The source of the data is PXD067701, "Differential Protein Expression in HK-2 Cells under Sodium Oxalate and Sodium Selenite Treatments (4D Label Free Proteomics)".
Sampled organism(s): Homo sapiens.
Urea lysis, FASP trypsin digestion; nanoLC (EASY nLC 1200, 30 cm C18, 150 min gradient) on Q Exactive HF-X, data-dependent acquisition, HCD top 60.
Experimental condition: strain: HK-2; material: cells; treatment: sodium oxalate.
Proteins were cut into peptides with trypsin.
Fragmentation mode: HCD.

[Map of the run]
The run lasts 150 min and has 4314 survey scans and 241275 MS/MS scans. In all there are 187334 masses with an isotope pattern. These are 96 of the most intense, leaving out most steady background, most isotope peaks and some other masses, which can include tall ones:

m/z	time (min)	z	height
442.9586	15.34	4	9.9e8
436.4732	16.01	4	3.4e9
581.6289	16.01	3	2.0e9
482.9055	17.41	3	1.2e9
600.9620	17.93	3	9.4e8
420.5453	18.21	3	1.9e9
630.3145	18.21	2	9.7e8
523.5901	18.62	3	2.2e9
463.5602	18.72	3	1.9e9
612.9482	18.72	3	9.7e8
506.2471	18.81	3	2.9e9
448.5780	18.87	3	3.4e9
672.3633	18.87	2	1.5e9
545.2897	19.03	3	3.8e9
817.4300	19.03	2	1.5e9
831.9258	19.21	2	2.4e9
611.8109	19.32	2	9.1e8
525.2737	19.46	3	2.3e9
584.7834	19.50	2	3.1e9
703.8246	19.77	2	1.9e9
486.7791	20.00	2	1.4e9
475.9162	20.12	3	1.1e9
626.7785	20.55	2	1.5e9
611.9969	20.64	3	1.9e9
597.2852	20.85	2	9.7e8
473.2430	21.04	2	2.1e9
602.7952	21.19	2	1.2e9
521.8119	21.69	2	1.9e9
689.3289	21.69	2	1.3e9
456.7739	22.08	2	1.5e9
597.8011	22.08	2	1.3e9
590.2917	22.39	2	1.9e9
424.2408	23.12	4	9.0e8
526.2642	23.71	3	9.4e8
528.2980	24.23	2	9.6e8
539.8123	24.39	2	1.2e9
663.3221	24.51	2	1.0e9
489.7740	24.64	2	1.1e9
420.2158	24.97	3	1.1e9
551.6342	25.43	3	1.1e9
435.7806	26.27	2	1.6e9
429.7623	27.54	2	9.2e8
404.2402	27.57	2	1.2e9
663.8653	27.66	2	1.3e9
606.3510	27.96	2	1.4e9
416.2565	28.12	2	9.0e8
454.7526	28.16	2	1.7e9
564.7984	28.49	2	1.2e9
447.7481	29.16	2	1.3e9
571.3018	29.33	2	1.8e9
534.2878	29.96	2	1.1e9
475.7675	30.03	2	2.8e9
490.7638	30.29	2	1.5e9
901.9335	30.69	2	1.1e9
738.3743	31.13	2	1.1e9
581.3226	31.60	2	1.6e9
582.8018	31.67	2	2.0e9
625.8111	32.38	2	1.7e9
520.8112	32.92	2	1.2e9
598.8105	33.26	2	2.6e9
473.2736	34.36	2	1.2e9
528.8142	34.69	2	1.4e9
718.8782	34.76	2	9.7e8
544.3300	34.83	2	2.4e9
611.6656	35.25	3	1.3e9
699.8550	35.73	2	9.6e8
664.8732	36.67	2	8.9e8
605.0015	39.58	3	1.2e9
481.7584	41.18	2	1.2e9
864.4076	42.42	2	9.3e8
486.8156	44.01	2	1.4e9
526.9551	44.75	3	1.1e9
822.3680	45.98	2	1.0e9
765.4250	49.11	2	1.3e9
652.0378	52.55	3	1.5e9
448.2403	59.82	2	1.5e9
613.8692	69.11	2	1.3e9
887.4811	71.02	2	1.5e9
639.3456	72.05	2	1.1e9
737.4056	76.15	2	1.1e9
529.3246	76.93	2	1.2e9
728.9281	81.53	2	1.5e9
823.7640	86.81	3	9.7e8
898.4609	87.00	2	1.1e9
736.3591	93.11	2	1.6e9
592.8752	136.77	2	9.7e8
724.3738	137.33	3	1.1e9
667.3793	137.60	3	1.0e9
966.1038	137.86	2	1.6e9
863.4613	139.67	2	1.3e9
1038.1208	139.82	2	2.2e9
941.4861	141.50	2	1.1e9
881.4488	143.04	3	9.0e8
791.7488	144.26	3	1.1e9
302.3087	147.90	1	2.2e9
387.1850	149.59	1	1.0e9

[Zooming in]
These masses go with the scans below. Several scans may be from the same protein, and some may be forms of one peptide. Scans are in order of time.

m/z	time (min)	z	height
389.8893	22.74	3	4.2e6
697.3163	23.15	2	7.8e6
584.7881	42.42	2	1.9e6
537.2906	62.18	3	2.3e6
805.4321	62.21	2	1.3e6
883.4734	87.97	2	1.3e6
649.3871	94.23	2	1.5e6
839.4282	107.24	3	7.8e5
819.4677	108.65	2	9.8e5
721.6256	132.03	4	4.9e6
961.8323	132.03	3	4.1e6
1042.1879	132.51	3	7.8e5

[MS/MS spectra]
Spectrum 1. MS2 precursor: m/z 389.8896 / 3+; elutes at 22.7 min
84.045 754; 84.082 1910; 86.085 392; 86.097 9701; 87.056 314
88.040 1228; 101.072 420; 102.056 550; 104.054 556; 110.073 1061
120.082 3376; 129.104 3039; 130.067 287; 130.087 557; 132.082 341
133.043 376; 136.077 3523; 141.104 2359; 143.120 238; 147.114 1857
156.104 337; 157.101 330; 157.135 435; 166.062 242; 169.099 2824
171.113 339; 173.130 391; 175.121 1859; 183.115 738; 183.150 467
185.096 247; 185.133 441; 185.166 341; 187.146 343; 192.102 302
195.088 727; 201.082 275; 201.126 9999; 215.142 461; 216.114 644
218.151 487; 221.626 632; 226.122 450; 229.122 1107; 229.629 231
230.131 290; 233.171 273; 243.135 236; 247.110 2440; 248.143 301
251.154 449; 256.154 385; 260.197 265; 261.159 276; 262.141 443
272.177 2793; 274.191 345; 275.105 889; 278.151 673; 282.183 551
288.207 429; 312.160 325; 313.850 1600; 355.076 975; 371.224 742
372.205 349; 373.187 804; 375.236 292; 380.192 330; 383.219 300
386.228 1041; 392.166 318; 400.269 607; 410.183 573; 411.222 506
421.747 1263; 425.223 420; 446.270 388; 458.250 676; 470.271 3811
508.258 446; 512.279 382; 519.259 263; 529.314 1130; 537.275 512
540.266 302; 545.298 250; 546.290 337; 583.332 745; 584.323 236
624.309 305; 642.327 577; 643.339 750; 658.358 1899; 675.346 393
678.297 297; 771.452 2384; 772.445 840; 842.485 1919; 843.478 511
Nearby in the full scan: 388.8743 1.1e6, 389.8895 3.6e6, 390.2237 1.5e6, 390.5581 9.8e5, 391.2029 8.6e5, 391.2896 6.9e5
Annotated peaks: 175.121 = y1 +R, 272.177 = y2 +P, 400.269 = y3 +K, 529.314 = y4 +E, 658.358 = y5 +E, 771.452 = y6 +L, 386.228 = y6^2, 842.485 = y7 +A, 421.747 = y7^2, 470.271 = y8^2 +P, 313.850 = y8^3, 229.122 = b2 +DL, 512.279 = y4-NH3, 256.154 = y4-H2O^2, 88.040 = a1, 201.126 = a2, 282.183 = int(LPA), 84.045 = E-H2O immonium, 84.082 = K-NH3 immonium, 86.097 = L/I immonium, 102.056 = E immonium
Match: DLPALEEKPR, 0.99
From: Heat shock 70 kDa protein 4 (HSPA4, P34932)

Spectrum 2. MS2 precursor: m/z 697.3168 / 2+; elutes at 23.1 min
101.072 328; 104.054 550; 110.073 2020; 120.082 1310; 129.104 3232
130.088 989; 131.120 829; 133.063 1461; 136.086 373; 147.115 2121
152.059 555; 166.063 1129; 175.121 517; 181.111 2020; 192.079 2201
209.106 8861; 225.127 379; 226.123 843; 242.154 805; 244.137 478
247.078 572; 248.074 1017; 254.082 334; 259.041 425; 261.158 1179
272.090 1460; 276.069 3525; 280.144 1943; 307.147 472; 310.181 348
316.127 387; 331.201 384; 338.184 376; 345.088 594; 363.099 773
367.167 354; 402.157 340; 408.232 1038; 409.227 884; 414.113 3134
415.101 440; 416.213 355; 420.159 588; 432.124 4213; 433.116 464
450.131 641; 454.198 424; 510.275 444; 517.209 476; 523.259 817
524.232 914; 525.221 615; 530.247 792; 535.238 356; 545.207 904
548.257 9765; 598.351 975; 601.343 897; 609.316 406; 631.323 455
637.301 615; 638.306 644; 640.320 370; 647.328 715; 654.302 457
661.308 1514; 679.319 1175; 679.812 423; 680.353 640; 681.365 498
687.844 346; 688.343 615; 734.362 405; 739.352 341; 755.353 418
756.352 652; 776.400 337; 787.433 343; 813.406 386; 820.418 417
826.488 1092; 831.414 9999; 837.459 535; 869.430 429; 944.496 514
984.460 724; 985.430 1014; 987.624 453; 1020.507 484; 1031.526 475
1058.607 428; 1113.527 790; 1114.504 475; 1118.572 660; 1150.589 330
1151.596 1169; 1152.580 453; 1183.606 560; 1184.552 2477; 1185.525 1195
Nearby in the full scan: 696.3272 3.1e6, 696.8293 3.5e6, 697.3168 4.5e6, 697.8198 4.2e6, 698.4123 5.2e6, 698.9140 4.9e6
Annotated peaks: 147.115 = y1 +K, 307.147 = y2 +C[+57.0215], 548.257 = y5 +PGS, 647.328 = y6 +V, 734.362 = y7 +S, 831.414 = y8 +P, 416.213 = y8^2, 944.496 = y9 +I, 1031.526 = y10 +S, 1118.572 = y11 +S, 276.069 = b2 +DC[+57.0215], 363.099 = b3 +S, 450.131 = b4 +S, 129.104 = y1-H2O, 130.088 = y1-NH3, 530.247 = y5-H2O, 813.406 = y8-H2O, 345.088 = b3-H2O, 432.124 = b4-H2O, 545.207 = b5-H2O, 248.074 = a2
Match: DC[+57.0215]SSIPSVPGSC[+57.0215]K, 0.99
From: Ephrin type-B receptor 2 (EPHB2, P29323)

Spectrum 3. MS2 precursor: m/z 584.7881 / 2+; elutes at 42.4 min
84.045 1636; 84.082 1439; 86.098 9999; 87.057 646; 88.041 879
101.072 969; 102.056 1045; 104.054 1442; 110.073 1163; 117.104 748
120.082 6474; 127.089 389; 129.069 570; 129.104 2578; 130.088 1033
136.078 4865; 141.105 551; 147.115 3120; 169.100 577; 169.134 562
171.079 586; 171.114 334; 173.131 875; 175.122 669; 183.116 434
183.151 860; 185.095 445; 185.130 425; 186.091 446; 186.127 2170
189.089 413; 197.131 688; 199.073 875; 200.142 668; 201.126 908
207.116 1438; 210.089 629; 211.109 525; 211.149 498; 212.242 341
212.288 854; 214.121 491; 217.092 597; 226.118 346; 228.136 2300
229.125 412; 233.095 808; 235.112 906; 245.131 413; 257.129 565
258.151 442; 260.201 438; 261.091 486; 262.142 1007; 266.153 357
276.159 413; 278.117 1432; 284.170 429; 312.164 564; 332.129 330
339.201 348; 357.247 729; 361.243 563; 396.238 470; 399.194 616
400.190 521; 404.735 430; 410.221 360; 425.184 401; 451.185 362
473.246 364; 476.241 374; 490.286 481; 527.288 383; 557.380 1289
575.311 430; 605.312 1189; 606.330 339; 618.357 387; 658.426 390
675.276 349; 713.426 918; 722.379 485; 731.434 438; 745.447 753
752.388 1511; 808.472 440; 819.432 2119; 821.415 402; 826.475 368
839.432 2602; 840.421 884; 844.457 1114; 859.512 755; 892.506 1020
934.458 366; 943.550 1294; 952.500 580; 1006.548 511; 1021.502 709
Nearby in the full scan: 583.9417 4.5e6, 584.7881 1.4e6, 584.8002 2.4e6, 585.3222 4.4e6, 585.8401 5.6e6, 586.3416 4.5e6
Annotated peaks: 147.115 = y1 +K, 276.159 = y2 +E, 476.241 = y4 +EA, 575.311 = y5 +V, 722.379 = y6 +F, 819.432 = y7 +P, 410.221 = y7^2, 934.458 = y8 +D, 1021.502 = y9 +S, 235.112 = b2 +FS, 129.104 = y1-H2O, 130.088 = y1-NH3, 258.151 = y2-H2O, 332.129 = b3-H2O, 207.116 = a2, 84.045 = E-H2O immonium, 84.082 = K-NH3 immonium, 88.041 = D immonium, 102.056 = E immonium, 120.082 = F immonium
Match: FSDPFVEAEK, 0.99
From: Heat shock 70 kDa protein 4 (HSPA4, P34932)

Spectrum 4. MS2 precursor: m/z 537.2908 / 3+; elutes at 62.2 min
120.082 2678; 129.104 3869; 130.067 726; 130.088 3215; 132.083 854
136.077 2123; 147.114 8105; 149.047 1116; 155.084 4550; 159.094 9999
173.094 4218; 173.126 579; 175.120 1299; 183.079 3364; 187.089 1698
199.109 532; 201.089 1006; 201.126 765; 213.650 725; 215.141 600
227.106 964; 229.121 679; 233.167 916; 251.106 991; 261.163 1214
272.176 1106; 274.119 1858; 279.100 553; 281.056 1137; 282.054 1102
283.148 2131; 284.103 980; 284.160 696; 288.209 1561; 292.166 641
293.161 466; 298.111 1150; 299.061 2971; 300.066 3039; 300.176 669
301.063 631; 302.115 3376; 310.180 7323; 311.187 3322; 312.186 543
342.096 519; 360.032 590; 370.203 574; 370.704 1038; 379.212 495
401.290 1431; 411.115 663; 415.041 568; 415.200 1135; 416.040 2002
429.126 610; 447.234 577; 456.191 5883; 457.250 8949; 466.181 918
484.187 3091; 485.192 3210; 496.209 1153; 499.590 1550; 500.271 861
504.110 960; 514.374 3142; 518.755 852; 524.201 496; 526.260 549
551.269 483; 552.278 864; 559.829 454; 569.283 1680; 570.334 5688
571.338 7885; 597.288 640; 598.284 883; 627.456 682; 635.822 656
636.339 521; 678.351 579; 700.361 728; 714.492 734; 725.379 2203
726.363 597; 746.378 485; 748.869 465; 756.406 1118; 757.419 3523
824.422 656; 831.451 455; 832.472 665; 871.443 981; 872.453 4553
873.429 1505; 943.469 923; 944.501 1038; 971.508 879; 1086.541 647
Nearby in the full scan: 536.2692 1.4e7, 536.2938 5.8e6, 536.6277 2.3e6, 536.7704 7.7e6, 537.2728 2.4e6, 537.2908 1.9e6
Annotated peaks: 175.120 = y1 +R, 569.283 = y4 +HQE, 725.379 = y6 +GV, 824.422 = y7 +V, 971.508 = y8 +F, 1086.541 = y9 +D, 635.822 = y11^2 +AL, 700.361 = y12^2 +E, 748.869 = y13^2 +P, 499.590 = y13^3, 415.200 = y3-NH3, 551.269 = y4-H2O, 312.186 = a3, 120.082 = F immonium
Match: LPEALDFVGVHQER, 0.85
From: Nucleoporin NUP188 (NUP188, Q5SRE5)

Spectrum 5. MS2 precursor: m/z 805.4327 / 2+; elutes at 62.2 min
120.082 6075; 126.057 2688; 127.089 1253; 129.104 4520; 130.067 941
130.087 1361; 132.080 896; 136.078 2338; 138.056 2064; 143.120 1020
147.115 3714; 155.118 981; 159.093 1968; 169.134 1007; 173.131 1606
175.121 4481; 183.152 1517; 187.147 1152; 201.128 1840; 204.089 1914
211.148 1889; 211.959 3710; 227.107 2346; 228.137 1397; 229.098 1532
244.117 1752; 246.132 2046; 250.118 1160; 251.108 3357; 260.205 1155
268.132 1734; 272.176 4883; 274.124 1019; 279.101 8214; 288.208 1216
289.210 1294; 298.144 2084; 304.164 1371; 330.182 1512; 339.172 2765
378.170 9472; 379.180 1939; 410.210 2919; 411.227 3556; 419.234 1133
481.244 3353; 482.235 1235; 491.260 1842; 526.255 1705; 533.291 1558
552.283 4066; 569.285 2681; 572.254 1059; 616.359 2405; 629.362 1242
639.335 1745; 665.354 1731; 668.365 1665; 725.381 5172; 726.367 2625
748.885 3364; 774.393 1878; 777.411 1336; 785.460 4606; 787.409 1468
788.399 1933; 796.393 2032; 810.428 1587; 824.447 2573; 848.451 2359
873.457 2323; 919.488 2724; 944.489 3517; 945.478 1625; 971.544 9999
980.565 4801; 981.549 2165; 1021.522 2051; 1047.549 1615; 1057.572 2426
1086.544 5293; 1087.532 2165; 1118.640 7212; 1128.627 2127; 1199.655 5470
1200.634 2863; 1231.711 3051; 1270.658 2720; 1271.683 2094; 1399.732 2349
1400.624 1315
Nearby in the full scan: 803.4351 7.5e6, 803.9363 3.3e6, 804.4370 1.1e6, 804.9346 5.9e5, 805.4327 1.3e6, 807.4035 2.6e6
The same neutral mass as scan 4, at another charge and at about the same time. The peaks in common include that scan's y1, y4, y6, y9 and y13^2.
Annotated peaks: 175.121 = y1 +R, 304.164 = y2 +E, 569.285 = y4 +HQ, 668.365 = y5 +V, 725.381 = y6 +G, 824.447 = y7 +V, 1086.544 = y9 +DF, 1270.658 = y11 +AL, 1399.732 = y12 +E, 748.885 = y13^2 +P, 211.148 = b2 +LP, 411.227 = b4 +EA, 639.335 = b6 +LD, 183.152 = a2, 120.082 = F immonium
Match: LPEALDFVGVHQER, 0.99
From: Nucleoporin NUP188 (NUP188, Q5SRE5)

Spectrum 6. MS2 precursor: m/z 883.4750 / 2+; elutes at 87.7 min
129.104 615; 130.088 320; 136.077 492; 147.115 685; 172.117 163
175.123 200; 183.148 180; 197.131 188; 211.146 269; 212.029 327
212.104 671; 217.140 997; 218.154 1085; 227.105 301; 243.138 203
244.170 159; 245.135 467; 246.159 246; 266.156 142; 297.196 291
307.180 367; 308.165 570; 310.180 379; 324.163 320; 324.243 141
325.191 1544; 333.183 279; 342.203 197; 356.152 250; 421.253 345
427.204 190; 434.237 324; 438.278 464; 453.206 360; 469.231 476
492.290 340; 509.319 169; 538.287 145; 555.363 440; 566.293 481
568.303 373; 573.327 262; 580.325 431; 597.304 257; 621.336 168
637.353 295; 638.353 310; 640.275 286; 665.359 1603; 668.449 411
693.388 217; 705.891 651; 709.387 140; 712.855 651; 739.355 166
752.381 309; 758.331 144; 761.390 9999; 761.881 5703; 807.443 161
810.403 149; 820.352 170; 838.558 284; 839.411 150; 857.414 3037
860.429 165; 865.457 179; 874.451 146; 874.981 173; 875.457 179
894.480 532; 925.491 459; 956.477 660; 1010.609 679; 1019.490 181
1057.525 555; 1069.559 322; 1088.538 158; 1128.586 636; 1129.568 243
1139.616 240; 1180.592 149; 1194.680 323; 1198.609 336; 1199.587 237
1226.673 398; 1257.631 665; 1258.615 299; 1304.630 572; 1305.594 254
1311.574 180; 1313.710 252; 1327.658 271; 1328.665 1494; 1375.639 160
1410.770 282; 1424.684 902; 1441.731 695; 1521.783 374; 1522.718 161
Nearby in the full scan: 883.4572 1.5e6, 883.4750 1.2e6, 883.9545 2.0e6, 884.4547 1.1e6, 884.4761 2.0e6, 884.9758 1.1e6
Annotated peaks: 147.115 = y1 +K, 310.180 = y2 +Y, 580.325 = y5 +GNV, 693.388 = y6 +L, 807.443 = y7 +N, 894.480 = y8 +S, 1057.525 = y9 +Y, 1128.586 = y10 +A, 1257.631 = y11 +E, 1328.665 = y12 +A, 1441.731 = y13 +L, 212.104 = b2 +NP, 325.191 = b3 +L, 438.278 = b4 +L, 509.319 = b5 +A, 638.353 = b6 +E, 709.387 = b7 +A, 129.104 = y1-H2O, 130.088 = y1-NH3, 1424.684 = y13-NH3, 712.855 = y13-NH3^2, 307.180 = b3-H2O, 308.165 = b3-NH3, 421.253 = b4-NH3, 492.290 = b5-NH3, 621.336 = b6-NH3, 297.196 = a3, 874.451 = p-H2O^2, 136.077 = Y immonium
Match: NPLLAEAYSNLGNVYK, 0.99
From: UDP-N-acetylglucosamine--peptide N-acetylglucosaminyltransferase 110 kDa subunit (OGT, O15294)

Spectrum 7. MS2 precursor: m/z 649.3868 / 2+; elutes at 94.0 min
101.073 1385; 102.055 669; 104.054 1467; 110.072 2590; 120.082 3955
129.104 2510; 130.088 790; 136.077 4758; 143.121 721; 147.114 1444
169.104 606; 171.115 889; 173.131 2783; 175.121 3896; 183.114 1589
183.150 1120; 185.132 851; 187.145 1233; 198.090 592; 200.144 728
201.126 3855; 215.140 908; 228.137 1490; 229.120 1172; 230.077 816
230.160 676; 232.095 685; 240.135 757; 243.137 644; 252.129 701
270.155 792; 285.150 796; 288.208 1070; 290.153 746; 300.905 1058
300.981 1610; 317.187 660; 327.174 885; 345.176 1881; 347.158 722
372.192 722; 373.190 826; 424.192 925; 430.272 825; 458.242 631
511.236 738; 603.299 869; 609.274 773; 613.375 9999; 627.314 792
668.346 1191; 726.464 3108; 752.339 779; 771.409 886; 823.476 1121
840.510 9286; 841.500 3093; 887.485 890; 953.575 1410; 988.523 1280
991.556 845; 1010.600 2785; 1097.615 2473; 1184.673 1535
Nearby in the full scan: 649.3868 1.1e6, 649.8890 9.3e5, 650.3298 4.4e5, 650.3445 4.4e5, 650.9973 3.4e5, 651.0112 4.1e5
Annotated peaks: 175.121 = y1 +R, 290.153 = y2 +D, 613.375 = y5 +PLL, 726.464 = y6 +L, 840.510 = y7 +N, 953.575 = y8 +I, 1010.600 = y9 +G, 1097.615 = y10 +S, 1184.673 = y11 +S, 201.126 = b2 +LS, 345.176 = b4 +SG, 823.476 = y7-NH3, 183.114 = b2-H2O, 327.174 = b4-H2O, 173.131 = a2, 317.187 = a4, 143.121 = int(GI-CO), 171.115 = int(GI), 228.137 = int(IN), 229.120 = int(LD), 232.095 = int(SSG), 372.192 = int(SGIN)
Match: LSSGINLPLLDR, 0.99
From: Ephrin type-B receptor 2 (EPHB2, P29323)

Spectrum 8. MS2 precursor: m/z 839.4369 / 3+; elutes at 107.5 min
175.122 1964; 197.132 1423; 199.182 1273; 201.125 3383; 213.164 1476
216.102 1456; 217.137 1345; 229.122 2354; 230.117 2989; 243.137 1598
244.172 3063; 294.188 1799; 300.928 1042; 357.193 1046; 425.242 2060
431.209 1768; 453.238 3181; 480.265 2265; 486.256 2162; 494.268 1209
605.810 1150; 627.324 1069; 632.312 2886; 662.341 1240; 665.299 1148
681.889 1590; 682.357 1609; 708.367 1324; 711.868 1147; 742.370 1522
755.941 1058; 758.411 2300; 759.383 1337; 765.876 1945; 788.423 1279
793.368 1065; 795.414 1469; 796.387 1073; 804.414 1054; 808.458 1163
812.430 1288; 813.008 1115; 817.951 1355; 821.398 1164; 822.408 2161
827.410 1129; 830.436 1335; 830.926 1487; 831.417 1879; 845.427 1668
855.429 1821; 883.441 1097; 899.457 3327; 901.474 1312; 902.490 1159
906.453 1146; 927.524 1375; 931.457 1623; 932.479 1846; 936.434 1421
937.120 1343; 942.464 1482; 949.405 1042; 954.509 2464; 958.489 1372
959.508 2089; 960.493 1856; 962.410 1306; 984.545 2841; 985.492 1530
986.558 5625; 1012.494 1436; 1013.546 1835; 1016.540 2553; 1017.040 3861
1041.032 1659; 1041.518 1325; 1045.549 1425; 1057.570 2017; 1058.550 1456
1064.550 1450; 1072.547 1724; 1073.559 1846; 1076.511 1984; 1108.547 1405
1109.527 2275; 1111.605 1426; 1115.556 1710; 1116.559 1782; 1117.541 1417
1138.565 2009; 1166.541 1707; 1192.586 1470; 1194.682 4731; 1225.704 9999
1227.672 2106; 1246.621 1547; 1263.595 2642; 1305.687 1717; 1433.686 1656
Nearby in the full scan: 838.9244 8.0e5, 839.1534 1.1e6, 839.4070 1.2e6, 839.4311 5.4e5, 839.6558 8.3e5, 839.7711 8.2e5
Annotated peaks: 175.122 = y1 +R, 906.453 = y7, 1166.541 = y9 +PY, 1263.595 = y10 +P, 632.312 = y10^2, 831.417 = y14^2, 480.265 = b5, 627.324 = b6 +F, 855.429 = b8 +DI, 954.509 = b9 +V, 431.209 = y3-NH3, 822.408 = y14-H2O^2
Match: IAAHSFDIVIADPPYLSEEC[+57.0215]LR, 0.90
From: EEF1A lysine methyltransferase 1 (EEF1AKMT1, Q8WVE0)

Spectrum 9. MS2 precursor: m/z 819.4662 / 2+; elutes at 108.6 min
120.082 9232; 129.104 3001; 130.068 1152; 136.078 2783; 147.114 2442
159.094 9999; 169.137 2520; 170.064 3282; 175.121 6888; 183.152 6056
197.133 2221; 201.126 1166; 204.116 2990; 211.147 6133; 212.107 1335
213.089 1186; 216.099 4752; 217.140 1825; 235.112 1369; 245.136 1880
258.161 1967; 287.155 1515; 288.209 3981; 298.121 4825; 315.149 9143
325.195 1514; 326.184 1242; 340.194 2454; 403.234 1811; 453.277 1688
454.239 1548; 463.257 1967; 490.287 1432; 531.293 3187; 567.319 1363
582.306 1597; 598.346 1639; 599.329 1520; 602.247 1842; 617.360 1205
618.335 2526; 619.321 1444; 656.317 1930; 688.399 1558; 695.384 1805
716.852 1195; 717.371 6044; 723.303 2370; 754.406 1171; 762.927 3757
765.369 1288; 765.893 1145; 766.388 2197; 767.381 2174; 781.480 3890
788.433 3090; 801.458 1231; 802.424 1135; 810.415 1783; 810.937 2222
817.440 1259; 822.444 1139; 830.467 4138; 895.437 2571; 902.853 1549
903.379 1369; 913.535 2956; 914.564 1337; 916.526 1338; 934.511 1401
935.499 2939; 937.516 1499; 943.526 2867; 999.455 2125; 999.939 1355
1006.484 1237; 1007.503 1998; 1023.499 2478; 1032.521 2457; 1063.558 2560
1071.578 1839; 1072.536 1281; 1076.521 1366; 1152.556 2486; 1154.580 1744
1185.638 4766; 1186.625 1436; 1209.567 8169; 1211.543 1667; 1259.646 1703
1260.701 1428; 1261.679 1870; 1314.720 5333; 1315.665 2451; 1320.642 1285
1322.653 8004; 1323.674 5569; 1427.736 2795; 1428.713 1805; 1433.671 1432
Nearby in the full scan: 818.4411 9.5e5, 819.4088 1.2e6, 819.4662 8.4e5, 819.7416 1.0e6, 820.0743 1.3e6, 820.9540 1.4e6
Annotated peaks: 175.121 = y1 +R, 403.234 = y3 +ID, 531.293 = y4 +Q, 717.371 = y5 +W, 830.467 = y6 +L, 943.526 = y7 +L, 1071.578 = y8 +Q, 1185.638 = y9 +N, 1427.736 = y11 +IE, 762.927 = y12^2 +P, 211.147 = b2 +LP, 453.277 = b4 +IE, 567.319 = b5 +N, 695.384 = b6 +Q, 754.406 = y12-NH3^2, 183.152 = a2, 810.937 = p-NH3^2, 159.094 = W immonium
Match: LPIENQLLWQIDR, 0.99
From: Heat shock 70 kDa protein 4 (HSPA4, P34932)

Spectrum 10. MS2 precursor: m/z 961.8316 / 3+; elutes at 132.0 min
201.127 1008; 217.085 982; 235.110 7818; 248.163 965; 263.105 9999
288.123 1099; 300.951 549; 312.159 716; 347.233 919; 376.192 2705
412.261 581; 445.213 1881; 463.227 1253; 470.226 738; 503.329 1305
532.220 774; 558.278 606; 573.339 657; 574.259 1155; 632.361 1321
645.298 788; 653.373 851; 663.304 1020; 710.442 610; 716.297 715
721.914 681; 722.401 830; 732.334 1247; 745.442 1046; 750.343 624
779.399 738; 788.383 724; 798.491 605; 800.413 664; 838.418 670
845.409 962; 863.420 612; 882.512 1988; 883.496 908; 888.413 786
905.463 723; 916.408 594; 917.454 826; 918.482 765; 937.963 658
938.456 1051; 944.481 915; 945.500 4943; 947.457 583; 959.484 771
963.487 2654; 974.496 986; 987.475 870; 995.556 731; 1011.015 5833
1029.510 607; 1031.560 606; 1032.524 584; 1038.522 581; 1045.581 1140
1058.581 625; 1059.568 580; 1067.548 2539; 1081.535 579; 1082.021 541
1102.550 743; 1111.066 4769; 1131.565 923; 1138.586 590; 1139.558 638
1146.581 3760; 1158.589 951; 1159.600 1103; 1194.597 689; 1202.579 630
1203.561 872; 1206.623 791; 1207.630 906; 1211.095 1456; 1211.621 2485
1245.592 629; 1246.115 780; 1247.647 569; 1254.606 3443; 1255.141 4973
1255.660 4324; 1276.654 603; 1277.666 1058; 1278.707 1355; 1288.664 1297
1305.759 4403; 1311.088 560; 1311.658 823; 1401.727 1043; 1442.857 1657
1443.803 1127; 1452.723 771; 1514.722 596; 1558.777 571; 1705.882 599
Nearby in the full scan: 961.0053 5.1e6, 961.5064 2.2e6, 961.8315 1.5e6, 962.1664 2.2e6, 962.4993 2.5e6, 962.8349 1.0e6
Annotated peaks: 248.163 = y2 +TK, 347.233 = y3 +V, 503.329 = y5 +GV, 632.361 = y6 +E, 745.442 = y7 +L, 882.512 = y8 +H, 1305.759 = y12, 653.373 = y12^2, 721.914 = y13^2 +H, 945.500 = y17^2, 1011.015 = y18^2 +M, 1067.548 = y19^2 +I, 1111.066 = y20^2 +S, 1146.581 = y21^2 +A, 1211.095 = y22^2 +E, 1254.606 = y23^2 +S, 263.105 = b2 +DF, 376.192 = b3 +L, 463.227 = b4 +S, 663.304 = b6 +EA, 750.343 = b7 +S, 863.420 = b8 +I, 1102.550 = y20-NH3^2, 1202.579 = y22-NH3^2, 1246.115 = y23-NH3^2, 445.213 = b4-H2O, 574.259 = b5-H2O, 645.298 = b6-H2O, 732.334 = b7-H2O, 845.409 = b8-H2O, 235.110 = a2, 201.127 = int(LS), 217.085 = int(SE), 288.123 = int(SEA)
Match: DFLSEASIMGQFDHPNVIHLEGVVTK, 0.99
From: Ephrin type-B receptor 2 (EPHB2, P29323)

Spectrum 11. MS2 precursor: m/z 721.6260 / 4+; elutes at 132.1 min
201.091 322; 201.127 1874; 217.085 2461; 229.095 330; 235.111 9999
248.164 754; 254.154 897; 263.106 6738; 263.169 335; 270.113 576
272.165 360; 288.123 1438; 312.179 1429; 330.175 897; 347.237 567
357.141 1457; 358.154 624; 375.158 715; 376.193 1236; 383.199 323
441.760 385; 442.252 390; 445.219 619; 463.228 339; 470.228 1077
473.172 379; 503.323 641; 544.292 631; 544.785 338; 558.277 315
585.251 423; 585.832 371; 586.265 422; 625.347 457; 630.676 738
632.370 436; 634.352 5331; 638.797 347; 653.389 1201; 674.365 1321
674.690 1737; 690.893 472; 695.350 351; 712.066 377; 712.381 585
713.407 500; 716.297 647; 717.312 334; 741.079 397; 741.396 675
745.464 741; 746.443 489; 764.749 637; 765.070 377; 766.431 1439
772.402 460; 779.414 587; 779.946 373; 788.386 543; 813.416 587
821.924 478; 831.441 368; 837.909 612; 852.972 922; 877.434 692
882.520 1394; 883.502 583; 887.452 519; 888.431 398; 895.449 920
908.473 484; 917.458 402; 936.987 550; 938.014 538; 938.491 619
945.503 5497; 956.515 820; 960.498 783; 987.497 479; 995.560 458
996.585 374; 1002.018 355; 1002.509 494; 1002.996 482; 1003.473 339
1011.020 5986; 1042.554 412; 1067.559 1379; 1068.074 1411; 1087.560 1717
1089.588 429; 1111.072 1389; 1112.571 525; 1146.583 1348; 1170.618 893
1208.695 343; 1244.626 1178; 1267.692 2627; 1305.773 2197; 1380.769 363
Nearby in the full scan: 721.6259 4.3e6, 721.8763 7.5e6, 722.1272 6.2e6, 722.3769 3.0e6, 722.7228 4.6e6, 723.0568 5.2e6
Same neutral mass as scan 10, at another charge and at about the same time. Shared peaks include scan 10's y8, y12, y12^2, y17^2, y18^2, y19^2, y20^2 and y21^2.
Annotated peaks: 248.164 = y2 +TK, 347.237 = y3 +V, 503.323 = y5 +GV, 632.370 = y6 +E, 745.464 = y7 +L, 882.520 = y8 +H, 441.760 = y8^2, 1208.695 = y11 +NVI, 1305.773 = y12 +P, 653.389 = y12^2, 779.414 = y14^2 +DH, 852.972 = y15^2 +F, 945.503 = y17^2 +GQ, 630.676 = y17^3, 1011.020 = y18^2 +M, 674.365 = y18^3, 1067.559 = y19^2 +I, 1111.072 = y20^2 +S, 1146.583 = y21^2 +A, 764.749 = y21^3, 263.106 = b2 +DF, 376.193 = b3 +L, 463.228 = b4 +S, 713.407 = y13-NH3^2, 908.473 = y16-NH3^2, 936.987 = y17-NH3^2, 1002.018 = y18-H2O^2, 1002.509 = y18-NH3^2, 445.219 = b4-H2O, 235.111 = a2, 201.091 = int(EA), 201.127 = int(LS), 217.085 = int(SE), 254.154 = int(ASI-H2O), 270.113 = int(SEA-H2O), 272.165 = int(ASI), 288.123 = int(SEA), 375.158 = int(SEAS)
Match: DFLSEASIMGQFDHPNVIHLEGVVTK, 0.99
From: Ephrin type-B receptor 2 (EPHB2, P29323)

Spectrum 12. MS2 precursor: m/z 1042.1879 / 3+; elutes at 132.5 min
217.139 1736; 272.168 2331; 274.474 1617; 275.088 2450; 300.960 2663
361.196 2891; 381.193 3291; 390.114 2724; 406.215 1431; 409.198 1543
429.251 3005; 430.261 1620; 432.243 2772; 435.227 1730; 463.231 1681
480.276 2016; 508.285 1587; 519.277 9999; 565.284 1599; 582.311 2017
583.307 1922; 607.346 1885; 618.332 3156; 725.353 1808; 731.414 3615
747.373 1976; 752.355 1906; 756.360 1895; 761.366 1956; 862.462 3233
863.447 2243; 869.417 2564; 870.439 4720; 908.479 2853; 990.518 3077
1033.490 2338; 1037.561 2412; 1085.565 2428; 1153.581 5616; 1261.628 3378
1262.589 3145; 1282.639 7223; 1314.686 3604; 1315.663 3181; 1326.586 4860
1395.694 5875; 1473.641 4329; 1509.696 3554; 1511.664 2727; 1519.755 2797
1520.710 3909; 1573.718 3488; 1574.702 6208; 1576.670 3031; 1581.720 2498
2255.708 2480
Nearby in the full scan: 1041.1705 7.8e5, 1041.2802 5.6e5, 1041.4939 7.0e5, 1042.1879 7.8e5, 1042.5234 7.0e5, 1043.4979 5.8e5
Annotated peaks: 361.196 = y2 +WR, 432.243 = y3 +A, 519.277 = y4 +S, 618.332 = y5 +V, 731.414 = y6 +L, 862.462 = y7 +M, 990.518 = y8 +Q, 1153.581 = y9 +Y, 1282.639 = y10 +E, 1395.694 = y11 +L, 508.285 = b5, 607.346 = b6 +V, 908.479 = b9 +AET, 1511.664 = b15-H2O
Match: SLAVHVAETEGSSC[+57.0215]TSLLEYQMLVSAWR, 0.90
From: Nucleoporin NUP188 (NUP188, Q5SRE5)

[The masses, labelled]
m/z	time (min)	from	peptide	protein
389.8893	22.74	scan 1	DLPALEEKPR	HSPA4
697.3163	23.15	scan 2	DC[+57.0215]SSIPSVPGSC[+57.0215]K	EPHB2
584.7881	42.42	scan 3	FSDPFVEAEK	HSPA4
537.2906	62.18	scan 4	LPEALDFVGVHQER	NUP188
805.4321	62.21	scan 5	LPEALDFVGVHQER	NUP188
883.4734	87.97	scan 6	NPLLAEAYSNLGNVYK	OGT
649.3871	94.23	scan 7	LSSGINLPLLDR	EPHB2
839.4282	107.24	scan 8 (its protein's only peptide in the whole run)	IAAHSFDIVIADPPYLSEEC[+57.0215]LR	EEF1AKMT1 (rests on one peptide)
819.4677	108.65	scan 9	LPIENQLLWQIDR	HSPA4
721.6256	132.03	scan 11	DFLSEASIMGQFDHPNVIHLEGVVTK	EPHB2
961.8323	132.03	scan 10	DFLSEASIMGQFDHPNVIHLEGVVTK	EPHB2
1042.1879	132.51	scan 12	SLAVHVAETEGSSC[+57.0215]TSLLEYQMLVSAWR	NUP188

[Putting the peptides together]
- Scans 1, 3 and 9: 3 peptides of Heat shock 70 kDa protein 4 (HSPA4, P34932). These scans cover residues 75-84, 187-196 and 579-591 of its 840 residues.
- Scans 2, 7, 10 and 11: 3 peptides of Ephrin type-B receptor 2 (EPHB2, P29323). These scans cover residues 96-108, 666-691 and 896-907 of its 1055 residues.
- Scans 4, 5 and 12: 2 peptides of Nucleoporin NUP188 (NUP188, Q5SRE5). These scans cover residues 1081-1108 and 1416-1429 of its 1749 residues.